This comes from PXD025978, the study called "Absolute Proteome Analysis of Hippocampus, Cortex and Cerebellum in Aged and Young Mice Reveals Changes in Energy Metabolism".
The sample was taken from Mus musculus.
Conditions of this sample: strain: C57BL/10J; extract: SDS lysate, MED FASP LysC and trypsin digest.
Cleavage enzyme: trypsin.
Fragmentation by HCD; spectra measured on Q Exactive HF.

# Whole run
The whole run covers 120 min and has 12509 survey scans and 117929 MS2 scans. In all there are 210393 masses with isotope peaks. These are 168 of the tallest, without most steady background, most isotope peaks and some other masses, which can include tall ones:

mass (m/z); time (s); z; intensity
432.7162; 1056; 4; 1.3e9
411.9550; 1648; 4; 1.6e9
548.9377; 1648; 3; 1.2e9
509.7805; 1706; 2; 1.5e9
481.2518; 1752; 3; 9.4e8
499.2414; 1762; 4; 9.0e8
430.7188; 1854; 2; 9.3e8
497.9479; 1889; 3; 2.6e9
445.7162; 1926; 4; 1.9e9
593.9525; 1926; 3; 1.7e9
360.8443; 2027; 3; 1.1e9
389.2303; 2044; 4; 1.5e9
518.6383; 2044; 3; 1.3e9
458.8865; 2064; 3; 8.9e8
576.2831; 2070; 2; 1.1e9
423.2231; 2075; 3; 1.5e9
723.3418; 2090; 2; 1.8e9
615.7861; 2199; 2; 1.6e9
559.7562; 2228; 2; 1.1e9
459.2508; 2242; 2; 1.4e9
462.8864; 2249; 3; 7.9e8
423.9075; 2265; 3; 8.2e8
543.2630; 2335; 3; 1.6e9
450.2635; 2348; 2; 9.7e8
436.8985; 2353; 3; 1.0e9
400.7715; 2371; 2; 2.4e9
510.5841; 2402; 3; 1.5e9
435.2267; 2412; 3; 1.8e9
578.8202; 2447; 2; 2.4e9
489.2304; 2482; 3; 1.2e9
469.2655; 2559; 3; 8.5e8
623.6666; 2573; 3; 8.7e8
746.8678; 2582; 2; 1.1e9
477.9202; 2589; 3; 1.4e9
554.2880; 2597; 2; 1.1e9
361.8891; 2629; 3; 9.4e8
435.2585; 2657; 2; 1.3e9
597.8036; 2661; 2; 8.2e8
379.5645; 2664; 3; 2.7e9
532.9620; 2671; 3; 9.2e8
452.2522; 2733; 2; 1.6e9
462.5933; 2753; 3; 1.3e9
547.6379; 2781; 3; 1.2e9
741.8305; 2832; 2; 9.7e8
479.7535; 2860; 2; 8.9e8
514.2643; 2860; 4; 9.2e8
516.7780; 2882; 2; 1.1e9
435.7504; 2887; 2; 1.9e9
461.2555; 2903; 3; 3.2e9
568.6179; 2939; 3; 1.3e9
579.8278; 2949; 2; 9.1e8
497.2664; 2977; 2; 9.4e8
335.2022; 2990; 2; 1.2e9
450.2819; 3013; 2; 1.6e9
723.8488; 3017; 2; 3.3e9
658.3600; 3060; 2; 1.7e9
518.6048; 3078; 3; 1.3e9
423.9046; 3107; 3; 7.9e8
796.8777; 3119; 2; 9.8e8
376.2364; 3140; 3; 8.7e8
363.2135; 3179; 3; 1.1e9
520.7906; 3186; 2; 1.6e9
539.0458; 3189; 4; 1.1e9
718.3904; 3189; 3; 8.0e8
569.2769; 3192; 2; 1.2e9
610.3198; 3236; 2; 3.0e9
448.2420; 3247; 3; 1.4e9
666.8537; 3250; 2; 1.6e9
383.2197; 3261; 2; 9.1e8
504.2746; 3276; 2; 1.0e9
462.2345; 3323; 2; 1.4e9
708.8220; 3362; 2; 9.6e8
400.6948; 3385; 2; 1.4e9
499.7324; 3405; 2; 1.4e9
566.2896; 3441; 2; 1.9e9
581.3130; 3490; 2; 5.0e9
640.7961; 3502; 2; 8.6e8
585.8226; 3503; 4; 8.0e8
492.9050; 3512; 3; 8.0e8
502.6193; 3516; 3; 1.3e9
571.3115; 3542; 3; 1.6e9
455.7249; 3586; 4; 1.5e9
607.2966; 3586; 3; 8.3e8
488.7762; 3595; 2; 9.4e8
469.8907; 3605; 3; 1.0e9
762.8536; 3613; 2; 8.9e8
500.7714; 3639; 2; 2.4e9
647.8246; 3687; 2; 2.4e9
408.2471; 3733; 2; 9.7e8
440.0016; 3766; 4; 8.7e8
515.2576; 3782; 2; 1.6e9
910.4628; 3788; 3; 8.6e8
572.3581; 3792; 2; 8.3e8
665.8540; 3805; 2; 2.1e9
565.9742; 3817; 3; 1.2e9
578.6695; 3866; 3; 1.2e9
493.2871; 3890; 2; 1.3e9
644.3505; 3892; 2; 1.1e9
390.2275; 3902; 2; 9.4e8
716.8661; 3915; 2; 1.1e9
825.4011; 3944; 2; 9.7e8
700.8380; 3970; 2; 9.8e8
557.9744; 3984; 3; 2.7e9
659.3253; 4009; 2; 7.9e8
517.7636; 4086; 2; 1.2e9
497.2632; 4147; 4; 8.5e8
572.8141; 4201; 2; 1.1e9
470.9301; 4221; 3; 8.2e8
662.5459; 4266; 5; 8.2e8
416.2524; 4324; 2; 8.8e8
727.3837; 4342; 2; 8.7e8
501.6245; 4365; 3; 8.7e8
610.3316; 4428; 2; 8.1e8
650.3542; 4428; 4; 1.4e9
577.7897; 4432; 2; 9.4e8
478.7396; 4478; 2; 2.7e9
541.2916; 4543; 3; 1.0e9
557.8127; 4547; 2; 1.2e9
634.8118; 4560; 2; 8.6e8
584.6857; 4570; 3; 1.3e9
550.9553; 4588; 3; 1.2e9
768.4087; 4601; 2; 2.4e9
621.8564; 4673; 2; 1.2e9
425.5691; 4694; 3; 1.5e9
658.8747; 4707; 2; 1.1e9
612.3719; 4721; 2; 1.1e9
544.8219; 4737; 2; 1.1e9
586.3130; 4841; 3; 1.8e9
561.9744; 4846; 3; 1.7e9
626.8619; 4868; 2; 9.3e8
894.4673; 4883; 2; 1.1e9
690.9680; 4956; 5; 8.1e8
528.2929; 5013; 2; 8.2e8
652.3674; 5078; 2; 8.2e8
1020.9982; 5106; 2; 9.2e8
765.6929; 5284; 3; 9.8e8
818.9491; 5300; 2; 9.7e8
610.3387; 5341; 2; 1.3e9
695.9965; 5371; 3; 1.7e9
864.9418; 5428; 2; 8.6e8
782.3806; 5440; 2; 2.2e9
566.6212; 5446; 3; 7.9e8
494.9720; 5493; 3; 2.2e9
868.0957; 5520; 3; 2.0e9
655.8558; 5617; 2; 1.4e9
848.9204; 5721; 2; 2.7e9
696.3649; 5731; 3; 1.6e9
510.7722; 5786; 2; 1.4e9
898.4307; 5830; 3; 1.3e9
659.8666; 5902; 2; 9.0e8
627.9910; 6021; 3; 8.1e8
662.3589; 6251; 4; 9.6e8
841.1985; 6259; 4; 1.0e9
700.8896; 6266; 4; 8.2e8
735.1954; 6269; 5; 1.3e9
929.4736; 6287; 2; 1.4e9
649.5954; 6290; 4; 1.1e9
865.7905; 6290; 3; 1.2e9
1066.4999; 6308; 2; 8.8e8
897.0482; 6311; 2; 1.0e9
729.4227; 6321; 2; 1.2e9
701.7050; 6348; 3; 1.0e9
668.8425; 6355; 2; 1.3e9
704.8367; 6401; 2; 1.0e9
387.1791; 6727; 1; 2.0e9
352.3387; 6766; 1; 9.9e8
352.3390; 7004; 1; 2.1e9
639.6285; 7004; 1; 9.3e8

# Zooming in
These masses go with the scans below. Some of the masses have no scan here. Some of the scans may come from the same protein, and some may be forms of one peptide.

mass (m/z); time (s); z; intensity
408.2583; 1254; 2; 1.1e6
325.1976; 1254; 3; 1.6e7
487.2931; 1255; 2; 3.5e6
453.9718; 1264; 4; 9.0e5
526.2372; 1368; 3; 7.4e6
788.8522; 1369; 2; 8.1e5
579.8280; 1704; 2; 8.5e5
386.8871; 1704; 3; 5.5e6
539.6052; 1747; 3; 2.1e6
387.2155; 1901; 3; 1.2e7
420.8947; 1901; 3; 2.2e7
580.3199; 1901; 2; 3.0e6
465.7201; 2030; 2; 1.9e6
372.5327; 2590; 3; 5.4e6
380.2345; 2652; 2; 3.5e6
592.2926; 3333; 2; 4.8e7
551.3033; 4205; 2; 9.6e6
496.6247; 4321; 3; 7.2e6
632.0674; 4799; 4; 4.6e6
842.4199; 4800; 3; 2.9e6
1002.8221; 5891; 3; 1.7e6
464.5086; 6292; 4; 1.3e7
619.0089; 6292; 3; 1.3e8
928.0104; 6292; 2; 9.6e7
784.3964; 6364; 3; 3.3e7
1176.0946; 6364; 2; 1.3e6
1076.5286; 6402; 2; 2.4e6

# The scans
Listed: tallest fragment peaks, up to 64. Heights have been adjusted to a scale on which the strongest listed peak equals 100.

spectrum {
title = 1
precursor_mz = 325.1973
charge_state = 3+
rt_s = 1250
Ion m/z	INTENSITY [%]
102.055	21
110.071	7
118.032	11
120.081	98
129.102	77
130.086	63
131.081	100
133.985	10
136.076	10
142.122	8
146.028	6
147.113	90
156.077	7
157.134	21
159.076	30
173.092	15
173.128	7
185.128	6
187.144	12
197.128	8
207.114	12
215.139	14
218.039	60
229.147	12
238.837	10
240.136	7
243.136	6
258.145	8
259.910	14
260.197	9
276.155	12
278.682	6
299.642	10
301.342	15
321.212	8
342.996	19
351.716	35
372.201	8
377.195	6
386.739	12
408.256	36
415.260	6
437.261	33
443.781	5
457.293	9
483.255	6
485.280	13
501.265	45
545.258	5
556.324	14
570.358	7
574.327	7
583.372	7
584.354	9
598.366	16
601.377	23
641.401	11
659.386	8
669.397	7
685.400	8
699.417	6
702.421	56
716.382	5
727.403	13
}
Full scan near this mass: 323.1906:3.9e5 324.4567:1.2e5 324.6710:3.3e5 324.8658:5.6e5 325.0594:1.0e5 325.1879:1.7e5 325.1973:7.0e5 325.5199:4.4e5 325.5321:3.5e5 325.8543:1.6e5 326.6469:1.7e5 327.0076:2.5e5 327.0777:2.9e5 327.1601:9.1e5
Top hit: SALTQRGLK
Conf.: confident, 99%
Ions assigned: 131.08 (a2+) | 147.11 (y1+) | 129.10 (y1-H2O+) | 130.09 (y1-NH3+) | 702.42 (y6+) | 501.27 (b5+) | 408.26 (y7++) | 351.72 (y6++) | 159.08 (b2+) | 601.38 (y5+) | 157.13 (internal AL-CO) | 215.14 (internal LT) | 187.14 (internal LT-CO) | 584.35 (y5-NH3+) | 260.20 (y2+) | 197.13 (internal LT-H2O) | 685.40 (y6-NH3+) | 483.26 (b5-H2O+) | 185.13 (internal AL) | 443.78 (y8++)

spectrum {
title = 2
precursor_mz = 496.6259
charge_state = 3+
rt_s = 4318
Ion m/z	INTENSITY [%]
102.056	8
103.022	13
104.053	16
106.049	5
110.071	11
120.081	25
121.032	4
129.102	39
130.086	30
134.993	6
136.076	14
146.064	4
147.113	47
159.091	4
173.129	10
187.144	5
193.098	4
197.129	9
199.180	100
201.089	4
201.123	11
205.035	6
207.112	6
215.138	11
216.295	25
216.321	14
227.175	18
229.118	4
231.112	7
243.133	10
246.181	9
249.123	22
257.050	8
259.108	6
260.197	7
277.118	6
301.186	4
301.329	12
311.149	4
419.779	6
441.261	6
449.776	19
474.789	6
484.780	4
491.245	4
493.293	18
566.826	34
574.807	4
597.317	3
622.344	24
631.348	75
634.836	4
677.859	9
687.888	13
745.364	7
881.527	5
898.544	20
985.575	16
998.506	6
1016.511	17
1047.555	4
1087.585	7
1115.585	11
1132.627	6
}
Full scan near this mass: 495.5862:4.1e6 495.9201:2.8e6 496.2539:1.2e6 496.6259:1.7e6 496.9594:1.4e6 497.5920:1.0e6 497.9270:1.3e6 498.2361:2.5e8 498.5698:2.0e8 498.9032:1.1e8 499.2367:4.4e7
Top hit: LIEFSPLRATNVK
Conf.: confident, 99%
Ions assigned: 199.18 (a2+) | 631.35 (y11++) | 147.11 (y1+) | 129.10 (y1-H2O+) | 566.83 (y10++) | 130.09 (y1-NH3+) | 120.08 (immonium F) | 622.34 (y11-H2O++) | 249.12 (internal EF-CO) | 898.54 (y8+) | 449.78 (y8++) | 493.29 (y9++) | 227.18 (b2+) | 985.58 (y9+) | 687.89 (y12++) | 215.14 (internal IE-CO) | 243.13 (internal IE) | 246.18 (y2+) | 102.06 (immonium E) | 441.26 (y8-NH3++) | 277.12 (internal EF) | 259.11 (internal EF-H2O) | 881.53 (y8-NH3+) | 484.78 (y9-NH3++)

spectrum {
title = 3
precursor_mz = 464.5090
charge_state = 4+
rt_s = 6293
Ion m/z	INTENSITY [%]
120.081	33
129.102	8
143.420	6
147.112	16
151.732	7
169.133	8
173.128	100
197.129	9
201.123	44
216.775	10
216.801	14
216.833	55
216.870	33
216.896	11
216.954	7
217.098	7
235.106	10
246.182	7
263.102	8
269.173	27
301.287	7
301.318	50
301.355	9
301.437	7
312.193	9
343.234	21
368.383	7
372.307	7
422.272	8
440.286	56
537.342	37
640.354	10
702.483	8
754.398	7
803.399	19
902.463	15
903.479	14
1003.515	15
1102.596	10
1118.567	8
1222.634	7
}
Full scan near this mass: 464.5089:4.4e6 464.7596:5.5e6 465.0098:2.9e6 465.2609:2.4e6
Top hit: TVFDEAIRAVLCPPPVK
Conf.: confident, 99%
Ions assigned: 173.13 (a2+) | 440.29 (y4+) | 201.12 (b2+) | 537.34 (y5+) | 120.08 (immonium F) | 269.17 (y5++) | 343.23 (y3+) | 147.11 (y1+) | 1003.52 (b9+) | 235.11 (internal FD-CO) | 640.35 (y6+) | 1102.60 (b10+) | 197.13 (internal PV) | 169.13 (internal PV-CO) | 129.10 (y1-H2O+) | 263.10 (internal FD) | 246.18 (y2+)

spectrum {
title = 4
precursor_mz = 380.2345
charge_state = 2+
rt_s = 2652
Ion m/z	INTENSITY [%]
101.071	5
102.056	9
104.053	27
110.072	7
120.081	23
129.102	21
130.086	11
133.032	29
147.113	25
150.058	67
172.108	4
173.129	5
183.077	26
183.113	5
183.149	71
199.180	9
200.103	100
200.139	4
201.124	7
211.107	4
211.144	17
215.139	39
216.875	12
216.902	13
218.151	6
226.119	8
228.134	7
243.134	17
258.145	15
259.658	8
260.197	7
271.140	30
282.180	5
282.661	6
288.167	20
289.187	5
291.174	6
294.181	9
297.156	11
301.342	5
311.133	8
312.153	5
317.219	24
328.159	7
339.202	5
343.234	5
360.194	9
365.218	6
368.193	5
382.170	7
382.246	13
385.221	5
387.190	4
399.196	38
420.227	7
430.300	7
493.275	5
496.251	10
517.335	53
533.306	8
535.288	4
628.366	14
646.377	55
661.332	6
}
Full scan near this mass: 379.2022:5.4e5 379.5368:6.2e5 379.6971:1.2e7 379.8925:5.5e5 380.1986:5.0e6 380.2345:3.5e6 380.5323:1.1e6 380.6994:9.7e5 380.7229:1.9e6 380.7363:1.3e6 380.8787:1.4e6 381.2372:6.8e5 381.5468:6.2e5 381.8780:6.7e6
Top hit: IESIGLK
Conf.: possible, 45%
Other possibilities: IESLGIK (possible, 45%)
Ions assigned (best match): 646.38 (y6+) | 517.34 (y5+) | 215.14 (a2+) | 147.11 (y1+) | 317.22 (y3+) | 129.10 (y1-H2O+) | 243.13 (b2+) | 258.15 (internal SIG) | 628.37 (y6-H2O+) | 130.09 (y1-NH3+) | 102.06 (immonium E) | 430.30 (y4+) | 260.20 (y2+) | 312.15 (b3-H2O+) | 387.19 (internal ESIG)
Looks chimeric with: AQAQPIM/2 at m/z 379.70, with 150.06 (y1+) | 200.10 (b2+) | 271.14 (b3+) | 360.19 (y3+) | 399.20 (b4+) | 496.25 (b5+)

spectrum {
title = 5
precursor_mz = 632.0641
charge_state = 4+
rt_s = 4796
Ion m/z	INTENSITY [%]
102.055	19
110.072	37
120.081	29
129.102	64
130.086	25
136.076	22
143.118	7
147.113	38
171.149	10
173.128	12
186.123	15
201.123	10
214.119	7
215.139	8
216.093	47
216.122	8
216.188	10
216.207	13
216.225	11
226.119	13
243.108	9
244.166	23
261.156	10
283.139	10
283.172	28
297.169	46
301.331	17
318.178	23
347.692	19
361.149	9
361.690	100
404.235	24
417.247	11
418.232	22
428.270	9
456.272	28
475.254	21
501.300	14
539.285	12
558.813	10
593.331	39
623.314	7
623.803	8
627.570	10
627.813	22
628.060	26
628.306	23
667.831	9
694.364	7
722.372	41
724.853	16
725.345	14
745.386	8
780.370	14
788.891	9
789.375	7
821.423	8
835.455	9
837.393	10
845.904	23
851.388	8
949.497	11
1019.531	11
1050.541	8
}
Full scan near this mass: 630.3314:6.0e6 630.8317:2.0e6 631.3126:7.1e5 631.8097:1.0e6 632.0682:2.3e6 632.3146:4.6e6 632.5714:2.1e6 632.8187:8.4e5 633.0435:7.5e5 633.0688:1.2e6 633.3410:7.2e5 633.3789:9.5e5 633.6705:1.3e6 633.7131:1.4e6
Top hit: RWLHEINQNCDDVCRILVGNK
Conf.: probable, 90%
Ions assigned: 361.69 (b5++) | 129.10 (y1-H2O+) | 297.17 (b4++) | 722.37 (b5+) | 593.33 (b4+) | 147.11 (y1+) | 110.07 (immonium H) | 456.27 (b3+) | 628.06 (parent-NH3++++ M+1) | 130.09 (y1-NH3+) | 318.18 (y3+) | 628.31 (parent-NH3++++ M+2) | 845.90 (y15++) | 418.23 (b6++) | 627.81 (parent-NH3++++) | 475.25 (b7++) | 102.06 (immonium E) | 724.85 (y13++) | 501.30 (y9++) | 780.37 (y14-NH3++) | 539.29 (b8++) | 949.50 (b7+) | 417.25 (y4+) | 837.39 (y15-NH3++) | 558.81 (y10++) | 261.16 (y2+) | 627.57 (parent-H2O++++) | 835.46 (b6+) | 667.83 (y12++) | 243.11 (internal NQ)

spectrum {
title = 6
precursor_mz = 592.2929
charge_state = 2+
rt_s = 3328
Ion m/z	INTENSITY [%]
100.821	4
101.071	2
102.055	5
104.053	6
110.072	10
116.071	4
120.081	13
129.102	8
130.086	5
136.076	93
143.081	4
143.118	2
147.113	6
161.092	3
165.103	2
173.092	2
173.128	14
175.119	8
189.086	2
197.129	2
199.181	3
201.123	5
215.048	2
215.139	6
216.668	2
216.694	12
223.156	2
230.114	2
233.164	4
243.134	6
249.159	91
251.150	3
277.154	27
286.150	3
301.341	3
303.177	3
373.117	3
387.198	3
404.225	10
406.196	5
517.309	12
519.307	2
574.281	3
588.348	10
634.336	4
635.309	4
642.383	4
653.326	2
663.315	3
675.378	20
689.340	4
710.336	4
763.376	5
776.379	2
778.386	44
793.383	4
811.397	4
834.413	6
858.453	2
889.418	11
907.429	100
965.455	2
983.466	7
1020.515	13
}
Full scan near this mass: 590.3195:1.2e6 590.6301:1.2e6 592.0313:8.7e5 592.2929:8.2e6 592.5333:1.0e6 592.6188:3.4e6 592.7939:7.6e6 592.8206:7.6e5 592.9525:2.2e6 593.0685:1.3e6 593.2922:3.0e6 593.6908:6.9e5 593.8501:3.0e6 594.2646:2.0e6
Top hit: YLECSALTQR
Conf.: confident, 99%
Ions assigned: 907.43 (y8+) | 136.08 (immonium Y) | 249.16 (a2+) | 778.39 (y7+) | 277.15 (b2+) | 675.38 (y6+) | 1020.52 (y9+) | 517.31 (y4+) | 889.42 (y8-H2O+) | 588.35 (y5+) | 404.23 (y3+) | 175.12 (y1+) | 243.13 (internal LE) | 215.14 (internal LT) | 102.06 (immonium E) | 406.20 (b3+) | 387.20 (y3-NH3+) | 303.18 (y2+) | 286.15 (y2-NH3+) | 197.13 (internal LT-H2O) | 101.07 (immonium Q) | 230.11 (internal TQ)

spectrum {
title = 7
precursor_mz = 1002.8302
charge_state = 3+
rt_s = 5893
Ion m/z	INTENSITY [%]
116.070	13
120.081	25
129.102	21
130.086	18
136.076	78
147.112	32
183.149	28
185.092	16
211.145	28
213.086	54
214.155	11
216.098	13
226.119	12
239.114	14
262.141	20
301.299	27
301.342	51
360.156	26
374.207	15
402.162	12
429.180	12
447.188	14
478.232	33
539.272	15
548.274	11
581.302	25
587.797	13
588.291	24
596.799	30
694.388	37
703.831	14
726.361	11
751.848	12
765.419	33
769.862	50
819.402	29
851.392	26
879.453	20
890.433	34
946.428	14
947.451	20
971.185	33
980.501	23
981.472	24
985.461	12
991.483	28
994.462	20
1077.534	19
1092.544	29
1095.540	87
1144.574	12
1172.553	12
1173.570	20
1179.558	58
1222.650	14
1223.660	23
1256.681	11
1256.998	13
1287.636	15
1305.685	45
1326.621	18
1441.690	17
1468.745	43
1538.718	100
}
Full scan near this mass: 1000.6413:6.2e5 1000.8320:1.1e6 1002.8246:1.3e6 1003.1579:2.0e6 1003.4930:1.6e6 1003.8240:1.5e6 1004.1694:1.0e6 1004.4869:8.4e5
Top hit: THTLQLANTDPLYPDFSTTANNICIDK
Conf.: probable, 90%
Ions assigned: 1538.72 (y14+) | 1095.54 (b10+) | 136.08 (immonium Y) | 1179.56 (y11+) | 213.09 (internal DP) | 769.86 (y14++) | 1305.69 (b12+) | 1468.75 (b13+) | 694.39 (b6+) | 890.43 (y8+) | 765.42 (b7+) | 478.23 (y4+) | 147.11 (y1+) | 596.80 (b11++) | 819.40 (y7+) | 1092.54 (y10+) | 211.15 (internal PL) | 183.15 (internal PL-CO) | 991.48 (y9+) | 360.16 (internal PDF) | 851.39 (y15++) | 120.08 (immonium F) | 581.30 (b5+) | 588.29 (b11-NH3++) | 980.50 (b9+) | 129.10 (y1-H2O+) | 262.14 (y2+) | 947.45 (y17-H2O++) | 879.45 (b8+) | 1077.53 (b10-H2O+) | 1326.62 (y12+) | 130.09 (y1-NH3+) | 185.09 (internal DP-CO) | 374.21 (b7-H2O++) | 539.27 (b10-H2O++) | 447.19 (internal PDFS) | 239.11 (b2+) | 587.80 (b11-H2O++) | 216.10 (internal NT) | 402.16 (internal ANTD) | 726.36 (b13-NH3++) | 548.27 (b10++)

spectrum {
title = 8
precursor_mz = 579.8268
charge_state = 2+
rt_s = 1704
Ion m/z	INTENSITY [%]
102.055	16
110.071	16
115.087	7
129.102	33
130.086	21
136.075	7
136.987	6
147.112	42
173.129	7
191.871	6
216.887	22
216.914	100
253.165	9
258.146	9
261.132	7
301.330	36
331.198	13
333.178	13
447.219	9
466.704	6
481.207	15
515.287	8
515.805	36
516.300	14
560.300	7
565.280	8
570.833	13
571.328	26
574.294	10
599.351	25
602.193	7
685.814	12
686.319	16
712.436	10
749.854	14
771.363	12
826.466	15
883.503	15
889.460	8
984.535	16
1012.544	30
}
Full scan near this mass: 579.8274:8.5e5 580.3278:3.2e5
Top hit: IRTVEINGEK
Conf.: confident, 99%
Ions assigned: 147.11 (y1+) | 129.10 (y1-H2O+) | 1012.54 (b9+) | 599.35 (b5+) | 130.09 (y1-NH3+) | 102.06 (immonium E) | 826.47 (b7+) | 883.50 (b8+) | 333.18 (y3+) | 570.83 (parent-H2O++) | 712.44 (b6+) | 447.22 (y4+) | 253.17 (b2-NH3+) | 258.15 (y2-H2O+) | 889.46 (y8+) | 560.30 (y5+)

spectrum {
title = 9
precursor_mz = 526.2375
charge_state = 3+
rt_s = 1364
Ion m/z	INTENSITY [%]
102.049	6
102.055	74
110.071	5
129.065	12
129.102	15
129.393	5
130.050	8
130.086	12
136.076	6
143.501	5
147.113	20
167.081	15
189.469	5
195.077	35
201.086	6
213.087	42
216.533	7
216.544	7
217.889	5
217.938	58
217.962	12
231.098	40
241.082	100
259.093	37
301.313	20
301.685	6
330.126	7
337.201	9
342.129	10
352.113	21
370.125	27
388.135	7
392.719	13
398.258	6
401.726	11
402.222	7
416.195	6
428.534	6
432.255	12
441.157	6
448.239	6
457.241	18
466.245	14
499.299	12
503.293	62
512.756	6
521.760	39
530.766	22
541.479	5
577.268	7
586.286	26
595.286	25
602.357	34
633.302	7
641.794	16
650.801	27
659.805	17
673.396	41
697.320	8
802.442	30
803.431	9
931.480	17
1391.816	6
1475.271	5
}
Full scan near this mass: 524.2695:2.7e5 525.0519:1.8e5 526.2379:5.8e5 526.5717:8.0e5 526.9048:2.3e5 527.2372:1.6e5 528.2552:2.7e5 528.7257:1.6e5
Top hit: EEEEEEEAVAREK
Conf.: confident, 99%
Ions assigned: 241.08 (b2-H2O+) | 102.06 (a1+) | 503.29 (y4+) | 673.40 (y6+) | 231.10 (a2+) | 521.76 (y9-H2O++) | 259.09 (b2+) | 602.36 (y5+) | 802.44 (y7+) | 650.80 (y11-H2O++) | 370.13 (b3-H2O+) | 586.29 (y10-H2O++) | 595.29 (y10++) | 530.77 (y9++) | 147.11 (y1+) | 457.24 (y8-H2O++) | 931.48 (y8+) | 659.81 (y11++) | 129.10 (y1-H2O+) | 466.25 (y8++) | 392.72 (y7-H2O++) | 130.09 (y1-NH3+) | 432.26 (y3+) | 401.73 (y7++) | 337.20 (y6++) | 388.14 (b3+) | 301.69 (y5++) | 201.09 (internal EA)

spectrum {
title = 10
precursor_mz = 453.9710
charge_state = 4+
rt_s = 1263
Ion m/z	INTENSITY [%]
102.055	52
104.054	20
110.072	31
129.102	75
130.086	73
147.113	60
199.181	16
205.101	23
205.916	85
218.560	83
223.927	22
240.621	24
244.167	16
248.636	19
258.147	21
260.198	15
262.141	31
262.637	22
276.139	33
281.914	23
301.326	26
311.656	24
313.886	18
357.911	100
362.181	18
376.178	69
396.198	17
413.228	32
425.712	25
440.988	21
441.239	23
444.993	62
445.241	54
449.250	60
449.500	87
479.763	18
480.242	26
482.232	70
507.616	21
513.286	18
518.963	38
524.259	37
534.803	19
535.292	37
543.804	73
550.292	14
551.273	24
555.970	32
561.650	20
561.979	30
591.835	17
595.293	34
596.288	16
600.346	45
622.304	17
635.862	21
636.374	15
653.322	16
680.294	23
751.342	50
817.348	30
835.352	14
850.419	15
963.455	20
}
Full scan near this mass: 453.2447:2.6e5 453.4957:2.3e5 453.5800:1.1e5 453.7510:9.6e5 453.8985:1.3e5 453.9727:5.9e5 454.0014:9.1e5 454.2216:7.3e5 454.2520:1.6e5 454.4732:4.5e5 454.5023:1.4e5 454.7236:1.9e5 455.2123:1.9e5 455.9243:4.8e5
Top hit: HRDAAAEVPSRDTMEK
Conf.: confident, 99%
Ions assigned: 129.10 (y1-H2O+) | 130.09 (y1-NH3+) | 482.23 (y8++) | 376.18 (b7++) | 147.11 (y1+) | 102.06 (immonium E) | 751.34 (b7+) | 276.14 (b5++) | 110.07 (immonium H) | 425.71 (b8++) | 240.62 (b4++) | 311.66 (b6++) | 551.27 (b5+) | 205.10 (b3++) | 258.15 (y2-H2O+) | 963.46 (y8+) | 104.05 (immonium M) | 622.30 (b6+) | 653.32 (b12++) | 596.29 (y10++) | 850.42 (b8+)

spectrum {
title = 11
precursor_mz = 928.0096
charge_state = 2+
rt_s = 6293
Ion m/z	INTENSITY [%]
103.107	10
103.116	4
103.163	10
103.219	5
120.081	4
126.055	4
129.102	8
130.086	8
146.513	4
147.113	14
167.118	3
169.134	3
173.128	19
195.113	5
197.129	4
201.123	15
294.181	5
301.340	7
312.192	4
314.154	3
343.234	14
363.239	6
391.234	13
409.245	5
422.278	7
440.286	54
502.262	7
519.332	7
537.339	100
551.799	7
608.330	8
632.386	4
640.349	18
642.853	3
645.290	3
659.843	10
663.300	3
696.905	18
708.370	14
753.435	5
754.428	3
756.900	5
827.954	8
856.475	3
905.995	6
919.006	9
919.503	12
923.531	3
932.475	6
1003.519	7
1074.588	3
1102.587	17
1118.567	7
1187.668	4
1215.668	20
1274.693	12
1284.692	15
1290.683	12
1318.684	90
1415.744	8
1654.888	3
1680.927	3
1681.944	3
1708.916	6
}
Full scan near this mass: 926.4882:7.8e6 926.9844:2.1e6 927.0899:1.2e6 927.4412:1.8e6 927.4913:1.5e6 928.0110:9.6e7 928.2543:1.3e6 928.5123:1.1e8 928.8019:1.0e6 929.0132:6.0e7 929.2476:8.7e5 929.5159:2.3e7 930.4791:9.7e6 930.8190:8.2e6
Same neutral mass as scan 3, at another charge and at about the same time. The peaks in common include that scan's b2+, b9+, b10+, y1+, y3+, y4+, y5+ and y6+.
Top hit: TVFDEAIRAVLCPPPVK
Conf.: confident, 99%
Ions assigned: 537.34 (y5+) | 1318.68 (b12+) | 440.29 (y4+) | 1215.67 (b11+) | 173.13 (a2+) | 696.91 (y13++) | 640.35 (y6+) | 1102.59 (b10+) | 201.12 (b2+) | 708.37 (b13++) | 147.11 (y1+) | 343.23 (y3+) | 391.23 (internal PPPV) | 1290.68 (a12+) | 919.50 (parent-NH3++) | 659.84 (b12++) | 919.01 (parent-H2O++) | 130.09 (y1-NH3+) | 827.95 (y15++) | 129.10 (y1-H2O+) | 1415.74 (b13+) | 608.33 (b11++) | 551.80 (b10++) | 1003.52 (b9+) | 422.28 (y4-H2O+) | 502.26 (b9++) | 1708.92 (b16+) | 932.48 (b8+) | 294.18 (internal PPV) | 195.11 (internal PP) | 756.90 (b14++) | 753.44 (y7+) | 632.39 (y12++) | 120.08 (immonium F) | 197.13 (internal PV) | 167.12 (internal PP-CO) | 314.15 (internal LCP) | 169.13 (internal PV-CO) | 754.43 (y14++) | 663.30 (b6+) | 923.53 (y9+) | 1654.89 (y15+) | 1074.59 (a10+) | 645.29 (b6-H2O+)

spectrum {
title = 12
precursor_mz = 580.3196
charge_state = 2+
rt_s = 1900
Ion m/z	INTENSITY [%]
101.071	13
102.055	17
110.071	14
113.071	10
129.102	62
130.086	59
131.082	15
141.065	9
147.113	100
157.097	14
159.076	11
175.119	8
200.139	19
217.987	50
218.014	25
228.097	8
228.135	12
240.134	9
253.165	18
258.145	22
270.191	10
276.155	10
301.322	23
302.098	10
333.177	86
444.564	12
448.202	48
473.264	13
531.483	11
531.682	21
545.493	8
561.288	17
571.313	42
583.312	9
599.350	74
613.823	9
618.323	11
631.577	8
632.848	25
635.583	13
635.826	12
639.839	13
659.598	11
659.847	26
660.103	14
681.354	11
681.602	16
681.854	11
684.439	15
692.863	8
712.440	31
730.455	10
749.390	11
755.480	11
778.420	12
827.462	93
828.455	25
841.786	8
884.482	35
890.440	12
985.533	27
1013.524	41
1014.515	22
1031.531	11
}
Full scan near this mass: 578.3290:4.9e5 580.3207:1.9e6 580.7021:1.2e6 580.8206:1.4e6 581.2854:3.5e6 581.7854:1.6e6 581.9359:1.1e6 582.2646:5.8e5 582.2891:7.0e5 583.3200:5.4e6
Against scan 8, this peptide measures about 0.99 Da heavier. Shared peaks include that scan's b5+, b6+, y1+ and y3+. Shifted by that mass: that scan's b7+ to 827.46, b8+ to 884.48, b9+ to 1013.52, y4+ to 448.20, y5+ to 561.29.
Top hit: IRTVEIN(+0.98)GEK
Conf.: confident, 99%
Ions assigned: 147.11 (y1+) | 827.46 (b7+) | 333.18 (y3+) | 599.35 (b5+) | 129.10 (y1-H2O+) | 130.09 (y1-NH3+) | 448.20 (y4+) | 571.31 (parent-H2O++) | 1013.52 (b9+) | 884.48 (b8+) | 712.44 (b6+) | 985.53 (a9+) | 258.15 (y2-H2O+) | 253.17 (b2-NH3+) | 102.06 (immonium E) | 561.29 (y5+) | 684.44 (a6+) | 890.44 (y8+) | 302.10 (internal N(+0.98)GE) | 276.16 (y2+) | 270.19 (b2+)

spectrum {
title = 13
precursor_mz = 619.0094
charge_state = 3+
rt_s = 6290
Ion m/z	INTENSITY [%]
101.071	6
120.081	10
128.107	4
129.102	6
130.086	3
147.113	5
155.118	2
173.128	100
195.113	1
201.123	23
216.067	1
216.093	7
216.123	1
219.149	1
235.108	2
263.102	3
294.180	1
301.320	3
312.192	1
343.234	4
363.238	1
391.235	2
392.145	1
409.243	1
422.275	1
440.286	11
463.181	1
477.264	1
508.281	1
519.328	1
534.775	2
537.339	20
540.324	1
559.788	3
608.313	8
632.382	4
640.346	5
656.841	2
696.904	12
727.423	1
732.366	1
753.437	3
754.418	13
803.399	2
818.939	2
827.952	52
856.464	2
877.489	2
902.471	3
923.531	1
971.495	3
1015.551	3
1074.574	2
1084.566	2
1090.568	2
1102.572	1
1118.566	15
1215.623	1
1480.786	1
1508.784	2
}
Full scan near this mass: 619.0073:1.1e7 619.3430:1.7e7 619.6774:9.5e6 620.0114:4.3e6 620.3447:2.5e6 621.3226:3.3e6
The same neutral mass as scan 3, at another charge and at about the same time. Recurring here: scan 3's b2+, y1+, y3+, y4+, y5+ and y6+.
Top hit: TVFDEAIRAVLCPPPVK
Conf.: confident, 99%
Ions assigned: 173.13 (a2+) | 827.95 (y15++) | 201.12 (b2+) | 537.34 (y5+) | 754.42 (y14++) | 696.90 (y13++) | 440.29 (y4+) | 120.08 (immonium F) | 129.10 (y1-H2O+) | 147.11 (y1+) | 640.35 (y6+) | 632.38 (y12++) | 343.23 (y3+) | 753.44 (y7+) | 263.10 (internal FD) | 130.09 (y1-NH3+) | 391.24 (internal PPPV) | 877.49 (y16++) | 818.94 (y15-H2O++) | 235.11 (internal FD-CO) | 463.18 (internal FDEA) | 294.18 (internal PPV) | 422.28 (y4-H2O+) | 392.15 (internal FDE) | 540.32 (y10++) | 923.53 (y9+) | 195.11 (internal PP)

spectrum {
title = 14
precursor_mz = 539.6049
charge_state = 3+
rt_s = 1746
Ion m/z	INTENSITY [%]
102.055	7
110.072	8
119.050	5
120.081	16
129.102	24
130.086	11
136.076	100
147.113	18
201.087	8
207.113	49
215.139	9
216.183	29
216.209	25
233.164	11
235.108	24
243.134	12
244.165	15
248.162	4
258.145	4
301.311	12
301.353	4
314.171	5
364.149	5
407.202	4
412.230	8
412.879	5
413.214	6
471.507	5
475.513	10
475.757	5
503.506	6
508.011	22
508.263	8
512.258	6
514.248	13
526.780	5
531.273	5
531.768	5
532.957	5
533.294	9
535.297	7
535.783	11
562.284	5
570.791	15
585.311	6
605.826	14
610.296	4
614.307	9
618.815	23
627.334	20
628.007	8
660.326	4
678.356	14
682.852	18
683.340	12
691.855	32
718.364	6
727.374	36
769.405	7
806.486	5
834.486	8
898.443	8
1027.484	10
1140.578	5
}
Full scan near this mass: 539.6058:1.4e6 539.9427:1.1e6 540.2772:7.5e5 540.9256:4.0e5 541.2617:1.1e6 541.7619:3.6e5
Top hit: YAELLEEHRNSQK
Conf.: confident, 99%
Ions assigned: 136.08 (immonium Y) | 207.11 (a2+) | 727.37 (y12++) | 691.86 (y11++) | 235.11 (b2+) | 129.10 (y1-H2O+) | 618.82 (y10-NH3++) | 627.33 (y10++) | 147.11 (y1+) | 682.85 (y11-H2O++) | 570.79 (y9++) | 514.25 (y8++) | 683.34 (y11-NH3++) | 243.13 (internal EL) | 130.09 (y1-NH3+) | 1027.48 (y8+) | 215.14 (internal EL-CO) | 898.44 (y7+) | 201.09 (internal AE) | 110.07 (immonium H) | 769.41 (y6+) | 102.06 (immonium E) | 718.36 (y12-H2O++) | 314.17 (internal AEL) | 562.28 (b9-H2O++) | 1140.58 (y9+) | 364.15 (b3+) | 258.15 (y2-NH3+)

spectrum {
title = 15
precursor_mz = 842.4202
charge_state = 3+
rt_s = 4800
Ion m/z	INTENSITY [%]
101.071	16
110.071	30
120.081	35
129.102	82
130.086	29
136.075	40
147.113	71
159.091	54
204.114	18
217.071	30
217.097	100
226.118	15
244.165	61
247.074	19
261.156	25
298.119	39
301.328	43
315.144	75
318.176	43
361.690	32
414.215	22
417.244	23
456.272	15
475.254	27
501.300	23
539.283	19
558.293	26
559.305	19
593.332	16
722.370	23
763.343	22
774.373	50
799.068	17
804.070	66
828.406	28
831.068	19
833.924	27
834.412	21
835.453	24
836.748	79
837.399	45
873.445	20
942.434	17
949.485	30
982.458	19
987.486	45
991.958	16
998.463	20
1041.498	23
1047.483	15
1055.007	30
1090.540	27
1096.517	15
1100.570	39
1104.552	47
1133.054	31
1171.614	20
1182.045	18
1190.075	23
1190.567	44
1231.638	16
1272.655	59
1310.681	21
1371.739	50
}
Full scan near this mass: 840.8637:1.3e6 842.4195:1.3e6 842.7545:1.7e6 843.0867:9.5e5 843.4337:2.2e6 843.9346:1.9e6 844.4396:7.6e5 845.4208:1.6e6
The same neutral mass as scan 5, in a different charge state and at about the same time. Recurring here: that scan's b6+, b7++, b8++, y1+, y2+, y3+, y4+ and y9++.
Top hit: RWLHEINQNCDDVCRILVGNK
Conf.: confident, 99%
Ions assigned: 129.10 (y1-H2O+) | 836.75 (parent-NH3+++) | 147.11 (y1+) | 159.09 (immonium W) | 1104.55 (b18++) | 837.40 (y15-NH3++) | 1190.57 (b20++ M+1) | 318.18 (y3+) | 361.69 (b5++) | 1133.05 (b19++) | 1055.01 (b17++) | 110.07 (immonium H) | 130.09 (y1-NH3+) | 475.25 (b7++) | 261.16 (y2+) | 835.45 (b6+) | 501.30 (y9++) | 417.24 (y4+) | 722.37 (b5+) | 1190.08 (b20++) | 998.46 (b16++) | 539.28 (b8++) | 1231.64 (y11+) | 593.33 (b4+) | 101.07 (immonium Q) | 456.27 (b3+)

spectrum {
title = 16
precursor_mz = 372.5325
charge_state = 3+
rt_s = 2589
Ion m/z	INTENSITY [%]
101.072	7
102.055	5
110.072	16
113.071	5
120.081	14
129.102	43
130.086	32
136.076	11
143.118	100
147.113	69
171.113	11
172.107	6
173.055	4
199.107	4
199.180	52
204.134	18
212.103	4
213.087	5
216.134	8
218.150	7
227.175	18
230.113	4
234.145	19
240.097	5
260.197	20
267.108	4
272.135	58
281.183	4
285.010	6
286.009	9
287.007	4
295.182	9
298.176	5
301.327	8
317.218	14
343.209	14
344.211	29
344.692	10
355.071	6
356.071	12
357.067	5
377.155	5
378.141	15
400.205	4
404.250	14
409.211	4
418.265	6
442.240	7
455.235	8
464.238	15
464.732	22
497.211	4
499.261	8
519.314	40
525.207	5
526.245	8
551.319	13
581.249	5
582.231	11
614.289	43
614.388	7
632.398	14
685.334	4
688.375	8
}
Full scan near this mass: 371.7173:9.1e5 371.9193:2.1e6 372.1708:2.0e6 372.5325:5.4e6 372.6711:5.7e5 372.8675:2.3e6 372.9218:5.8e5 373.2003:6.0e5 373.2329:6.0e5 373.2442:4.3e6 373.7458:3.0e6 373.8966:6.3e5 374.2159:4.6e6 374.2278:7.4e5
Top hit: GIQEHFGLSK
Conf.: confident, 99%
Ions assigned: 143.12 (a2+) | 147.11 (y1+) | 129.10 (y1-H2O+) | 130.09 (y1-NH3+) | 464.73 (y8-NH3++) | 234.15 (y2+) | 110.07 (immonium H) | 464.24 (y8-H2O++) | 404.25 (y4+) | 120.08 (immonium F) | 551.32 (y5+) | 171.11 (b2+) | 344.69 (y6++) | 688.38 (y6+) | 216.13 (y2-H2O+) | 101.07 (immonium Q) | 102.06 (immonium E) | 400.21 (y7-H2O++) | 409.21 (y7++)

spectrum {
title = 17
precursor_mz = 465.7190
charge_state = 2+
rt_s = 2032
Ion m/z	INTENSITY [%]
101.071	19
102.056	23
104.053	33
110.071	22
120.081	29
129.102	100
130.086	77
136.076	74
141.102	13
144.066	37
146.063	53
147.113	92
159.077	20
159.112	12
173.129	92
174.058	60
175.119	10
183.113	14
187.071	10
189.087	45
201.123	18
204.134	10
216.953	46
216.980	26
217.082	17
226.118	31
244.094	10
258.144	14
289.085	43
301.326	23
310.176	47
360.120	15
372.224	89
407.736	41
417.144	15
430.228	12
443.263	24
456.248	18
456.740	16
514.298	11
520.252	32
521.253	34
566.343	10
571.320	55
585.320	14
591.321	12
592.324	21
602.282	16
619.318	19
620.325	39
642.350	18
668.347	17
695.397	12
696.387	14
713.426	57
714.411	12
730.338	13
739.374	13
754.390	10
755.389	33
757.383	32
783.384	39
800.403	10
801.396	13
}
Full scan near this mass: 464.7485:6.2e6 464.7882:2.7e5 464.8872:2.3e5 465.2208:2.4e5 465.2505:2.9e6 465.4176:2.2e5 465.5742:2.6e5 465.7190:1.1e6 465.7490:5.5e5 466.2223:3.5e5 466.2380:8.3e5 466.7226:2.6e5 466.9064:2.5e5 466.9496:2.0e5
Top hit: (+42.01)-MDAGAAPQK
Conf.: confident, 99%
Ions assigned: 129.10 (y1-H2O+) | 147.11 (y1+) | 372.22 (y3+) | 130.09 (y1-NH3+) | 174.06 (b1+) | 571.32 (y6+) | 146.06 (a1+) | 289.09 (b2+) | 104.05 (immonium M) | 757.38 (y8+) | 443.26 (y4+) | 101.07 (immonium Q) | 642.35 (y7+) | 417.14 (b4+) | 360.12 (b3+) | 258.14 (y2-NH3+) | 739.37 (y8-H2O+) | 514.30 (y5+) | 244.09 (internal DAG)

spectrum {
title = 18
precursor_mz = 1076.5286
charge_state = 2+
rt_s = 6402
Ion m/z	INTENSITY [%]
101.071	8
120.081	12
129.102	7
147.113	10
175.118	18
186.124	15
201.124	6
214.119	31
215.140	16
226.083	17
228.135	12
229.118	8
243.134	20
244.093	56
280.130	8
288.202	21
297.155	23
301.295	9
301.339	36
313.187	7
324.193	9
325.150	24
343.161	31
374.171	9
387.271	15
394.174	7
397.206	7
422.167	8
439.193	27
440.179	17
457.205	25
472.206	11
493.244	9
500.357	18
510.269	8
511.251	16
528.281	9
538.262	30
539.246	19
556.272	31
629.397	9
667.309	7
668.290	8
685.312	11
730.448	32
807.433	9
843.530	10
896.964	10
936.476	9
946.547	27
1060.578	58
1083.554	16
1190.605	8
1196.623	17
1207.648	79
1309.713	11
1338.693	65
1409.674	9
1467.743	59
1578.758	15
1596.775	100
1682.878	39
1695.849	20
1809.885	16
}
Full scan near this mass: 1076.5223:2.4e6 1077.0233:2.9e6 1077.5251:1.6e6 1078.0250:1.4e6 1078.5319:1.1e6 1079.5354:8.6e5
Top hit: ENVNVEEMFNCITELVLR
Conf.: confident, 99%
Ions assigned: 1596.78 (y13+) | 1207.65 (y10+) | 1338.69 (y11+) | 1467.74 (y12+) | 1060.58 (y9+) | 244.09 (b2+) | 730.45 (y6+) | 214.12 (internal NV) | 343.16 (b3+) | 556.27 (b5+) | 538.26 (b5-H2O+) | 439.19 (b4-H2O+) | 946.55 (y8+) | 457.21 (b4+) | 325.15 (b3-H2O+) | 288.20 (y2+) | 243.13 (internal EL) | 1695.85 (y14+) | 539.25 (b5-NH3+) | 500.36 (y4+) | 175.12 (y1+) | 226.08 (b2-H2O+) | 440.18 (b4-NH3+) | 1809.89 (y15+) | 215.14 (internal IT) | 1578.76 (y13-H2O+) | 387.27 (y3+) | 186.12 (internal NV-CO) | 120.08 (immonium F) | 685.31 (b6+) | 472.21 (internal NVEE) | 843.53 (y7+) | 629.40 (y5+) | 528.28 (a5+) | 668.29 (b6-NH3+) | 229.12 (internal VE) | 667.31 (b6-H2O+) | 313.19 (internal VNV) | 201.12 (internal VE-CO)

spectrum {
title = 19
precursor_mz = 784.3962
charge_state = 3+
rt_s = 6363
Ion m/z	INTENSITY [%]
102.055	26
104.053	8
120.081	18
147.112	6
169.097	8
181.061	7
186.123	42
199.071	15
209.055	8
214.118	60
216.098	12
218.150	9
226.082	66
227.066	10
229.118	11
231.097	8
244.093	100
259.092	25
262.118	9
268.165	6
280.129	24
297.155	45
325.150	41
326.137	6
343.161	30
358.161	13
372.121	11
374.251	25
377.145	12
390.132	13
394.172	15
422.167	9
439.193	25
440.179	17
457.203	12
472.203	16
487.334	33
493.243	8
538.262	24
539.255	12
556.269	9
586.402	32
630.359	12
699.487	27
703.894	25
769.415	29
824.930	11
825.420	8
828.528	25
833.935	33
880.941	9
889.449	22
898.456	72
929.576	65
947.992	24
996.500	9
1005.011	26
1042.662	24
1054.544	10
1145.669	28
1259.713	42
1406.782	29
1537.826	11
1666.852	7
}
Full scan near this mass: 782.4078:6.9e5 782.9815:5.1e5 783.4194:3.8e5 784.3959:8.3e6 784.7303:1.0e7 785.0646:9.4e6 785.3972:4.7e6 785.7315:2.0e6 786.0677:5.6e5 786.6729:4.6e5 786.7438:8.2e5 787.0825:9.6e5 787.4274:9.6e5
Compared with scan 18, this peptide measures about 199.12 Da heavier. The peaks in common include scan 18's b2+, b3+, b4+ and b5+. Shifted by that mass: that scan's y1+ to 374.25 (y3+ here), y2+ to 487.33 (y4+ here), y3+ to 586.40 (y5+ here), y4+ to 699.49 (y6+ here), y5+ to 828.53 (y7+ here).
Top hit: ENVNVEEMFNCITELVLRAK
Conf.: confident, 99%
Ions assigned: 244.09 (b2+) | 898.46 (y15++) | 226.08 (b2-H2O+) | 929.58 (y8+) | 214.12 (internal NV) | 1259.71 (y11+) | 186.12 (internal NV-CO) | 325.15 (b3-H2O+) | 487.33 (y4+) | 833.94 (y14++) | 586.40 (y5+) | 343.16 (b3+) | 1406.78 (y12+) | 769.42 (y13++) | 1145.67 (y10+) | 699.49 (y6+) | 1005.01 (y17++) | 102.06 (a1+) | 703.89 (y12++) | 259.09 (internal EE) | 439.19 (b4-H2O+) | 374.25 (y3+) | 828.53 (y7+) | 538.26 (b5-H2O+) | 1042.66 (y9+) | 947.99 (y16++) | 889.45 (y15-H2O++) | 120.08 (immonium F) | 440.18 (b4-NH3+) | 472.20 (internal NVEE) | 358.16 (internal VEE) | 390.13 (internal EEM) | 630.36 (y11++) | 457.20 (b4+) | 216.10 (a2+) | 1537.83 (y13+) | 229.12 (internal VE) | 372.12 (internal EEM-H2O) | 824.93 (y14-H2O++) | 1054.54 (y18++) | 227.07 (b2-NH3+) | 996.50 (y17-NH3++) | 262.12 (internal FN) | 218.15 (y2+) | 556.27 (b5+) | 825.42 (y14-NH3++) | 104.05 (immonium M) | 231.10 (internal TE) | 1666.85 (y14+) | 326.14 (b3-NH3+) | 147.11 (y1+)

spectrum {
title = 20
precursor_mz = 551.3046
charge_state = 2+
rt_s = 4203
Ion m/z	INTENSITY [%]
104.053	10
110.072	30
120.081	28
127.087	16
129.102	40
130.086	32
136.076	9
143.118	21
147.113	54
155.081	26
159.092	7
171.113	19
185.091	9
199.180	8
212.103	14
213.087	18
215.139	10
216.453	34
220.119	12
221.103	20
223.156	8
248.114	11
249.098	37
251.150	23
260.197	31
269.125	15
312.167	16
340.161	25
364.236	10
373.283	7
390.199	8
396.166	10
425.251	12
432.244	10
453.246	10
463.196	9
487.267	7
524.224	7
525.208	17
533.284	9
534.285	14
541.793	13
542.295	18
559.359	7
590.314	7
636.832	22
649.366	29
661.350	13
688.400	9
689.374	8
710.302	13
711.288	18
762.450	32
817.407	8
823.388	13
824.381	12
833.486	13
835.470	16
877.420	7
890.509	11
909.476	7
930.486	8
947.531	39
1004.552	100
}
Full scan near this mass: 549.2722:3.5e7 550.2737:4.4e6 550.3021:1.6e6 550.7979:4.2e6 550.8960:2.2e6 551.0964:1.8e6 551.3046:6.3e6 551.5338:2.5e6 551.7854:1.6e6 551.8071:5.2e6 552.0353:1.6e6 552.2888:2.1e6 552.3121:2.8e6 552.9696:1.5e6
Top hit: PGGGALVFREV
Conf.: confident, 99%
Ions assigned: 1004.55 (y10+) | 947.53 (y9+) | 762.45 (y6+) | 649.37 (y5+) | 120.08 (immonium F) | 155.08 (b2+) | 340.16 (b5+) | 127.09 (a2+) | 312.17 (a5+) | 269.13 (b4+) | 212.10 (b3+) | 833.49 (y7+) | 425.25 (a6+) | 890.51 (y8+) | 453.25 (b6+)

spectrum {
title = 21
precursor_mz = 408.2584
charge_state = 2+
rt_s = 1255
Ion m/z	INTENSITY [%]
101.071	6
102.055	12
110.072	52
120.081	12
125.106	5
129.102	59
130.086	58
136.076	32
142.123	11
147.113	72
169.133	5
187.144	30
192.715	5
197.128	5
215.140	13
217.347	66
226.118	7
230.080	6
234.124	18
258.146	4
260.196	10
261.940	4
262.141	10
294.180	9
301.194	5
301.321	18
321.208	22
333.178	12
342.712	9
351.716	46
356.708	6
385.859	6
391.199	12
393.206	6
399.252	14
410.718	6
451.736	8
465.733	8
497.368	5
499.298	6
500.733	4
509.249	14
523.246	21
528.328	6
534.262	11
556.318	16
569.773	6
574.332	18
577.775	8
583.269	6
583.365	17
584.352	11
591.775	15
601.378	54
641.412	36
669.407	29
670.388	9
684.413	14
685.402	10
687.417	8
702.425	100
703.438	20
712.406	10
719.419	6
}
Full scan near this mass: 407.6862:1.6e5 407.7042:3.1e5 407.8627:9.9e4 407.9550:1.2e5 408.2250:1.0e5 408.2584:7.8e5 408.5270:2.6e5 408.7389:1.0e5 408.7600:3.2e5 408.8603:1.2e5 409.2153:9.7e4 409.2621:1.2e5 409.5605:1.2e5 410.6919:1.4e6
Compared with scan 1, this peptide measures about 158.07 Da lighter. The two peak together, so the shorter may have broken off the longer in the ion source. Recurring here: scan 1's y1+, y2+, y5+, y6+ and y6++.
Top hit: LTQRGLK
Conf.: probable, 95%
Ions assigned: 702.43 (y6+) | 147.11 (y1+) | 129.10 (y1-H2O+) | 130.09 (y1-NH3+) | 601.38 (y5+) | 351.72 (y6++) | 641.41 (a6+) | 187.14 (a2+) | 669.41 (b6+) | 556.32 (b5+) | 399.25 (parent-H2O++) | 684.41 (y6-H2O+) | 215.14 (b2+) | 584.35 (y5-NH3+) | 260.20 (y2+) | 685.40 (y6-NH3+) | 342.71 (y6-H2O++) | 101.07 (immonium Q) | 499.30 (b4+) | 528.33 (a5+) | 301.19 (y5++) | 197.13 (b2-H2O+)

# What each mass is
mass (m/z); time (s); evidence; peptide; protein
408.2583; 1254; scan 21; LTQRGLK; Rac1 (or a close relative)
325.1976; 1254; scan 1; SALTQRGLK; Rac1 (or a close relative)
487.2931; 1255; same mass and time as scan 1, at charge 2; SALTQRGLK; Rac1 (or a close relative)
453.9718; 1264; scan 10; HRDAAAEVPSRDTMEK; Chga
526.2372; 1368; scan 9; EEEEEEEAVAREK; Chga
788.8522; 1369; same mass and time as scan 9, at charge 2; EEEEEEEAVAREK; Chga
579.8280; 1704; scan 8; IRTVEINGEK; Rab35
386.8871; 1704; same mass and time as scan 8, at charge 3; IRTVEINGEK; Rab35
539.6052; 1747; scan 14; YAELLEEHRNSQK; Txlna
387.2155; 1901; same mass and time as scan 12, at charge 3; IRTVEIN(+0.98)GEK; Rab35
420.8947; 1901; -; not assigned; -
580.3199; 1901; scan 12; IRTVEIN(+0.98)GEK; Rab35
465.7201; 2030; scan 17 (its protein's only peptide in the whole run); (+42.01)-MDAGAAPQK; Plch2 (rests on one peptide)
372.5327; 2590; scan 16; GIQEHFGLSK; Galk2
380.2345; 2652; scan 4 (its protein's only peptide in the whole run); IESIGLK (I or L uncertain); PRA1 family protein (A0A140LJ36) (or a close relative) (rests on one peptide)
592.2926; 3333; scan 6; YLECSALTQR; Rac1 (or a close relative)
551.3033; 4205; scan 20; PGGGALVFREV; Galk2
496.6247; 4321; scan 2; LIEFSPLRATNVK; Galk2
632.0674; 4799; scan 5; RWLHEINQNCDDVCRILVGNK; Rab35
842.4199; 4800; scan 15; RWLHEINQNCDDVCRILVGNK; Rab35
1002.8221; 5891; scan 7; THTLQLANTDPLYPDFSTTANNICIDK; Galk2
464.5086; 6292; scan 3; TVFDEAIRAVLCPPPVK; Rac1 (or a close relative)
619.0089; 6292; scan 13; TVFDEAIRAVLCPPPVK; Rac1 (or a close relative)
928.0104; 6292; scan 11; TVFDEAIRAVLCPPPVK; Rac1 (or a close relative)
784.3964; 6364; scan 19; ENVNVEEMFNCITELVLRAK; Rab35
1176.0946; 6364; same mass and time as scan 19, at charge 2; ENVNVEEMFNCITELVLRAK; Rab35
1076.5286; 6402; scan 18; ENVNVEEMFNCITELVLR; Rab35

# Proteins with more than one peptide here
- Scans 1, 3, 6, 11, 13 and 21: 4 peptides of Ras-related C3 botulinum toxin substrate 1 (Rac1, P63001). These scans cover residues 154-183 of its 192 residues. Each could also come from a close relative.
- Scans 2, 7, 16 and 20: 4 peptides of N-acetylgalactosamine kinase (Galk2, Q68FH4). These scans cover residues 76-102, 117-126, 204-216 and 448-458 of its 458 residues.
- Scans 5, 8, 12, 15, 18 and 19: 4 peptides of Ras-related protein Rab-35 (Rab35, Q6PHN9). These scans cover residues 47-56, 101-121 and 153-172 of its 201 residues.
- Scans 9 and 10: 2 peptides of Chromogranin-A (Chga, P26339). These scans cover residues 137-152 and 239-251 of its 463 residues.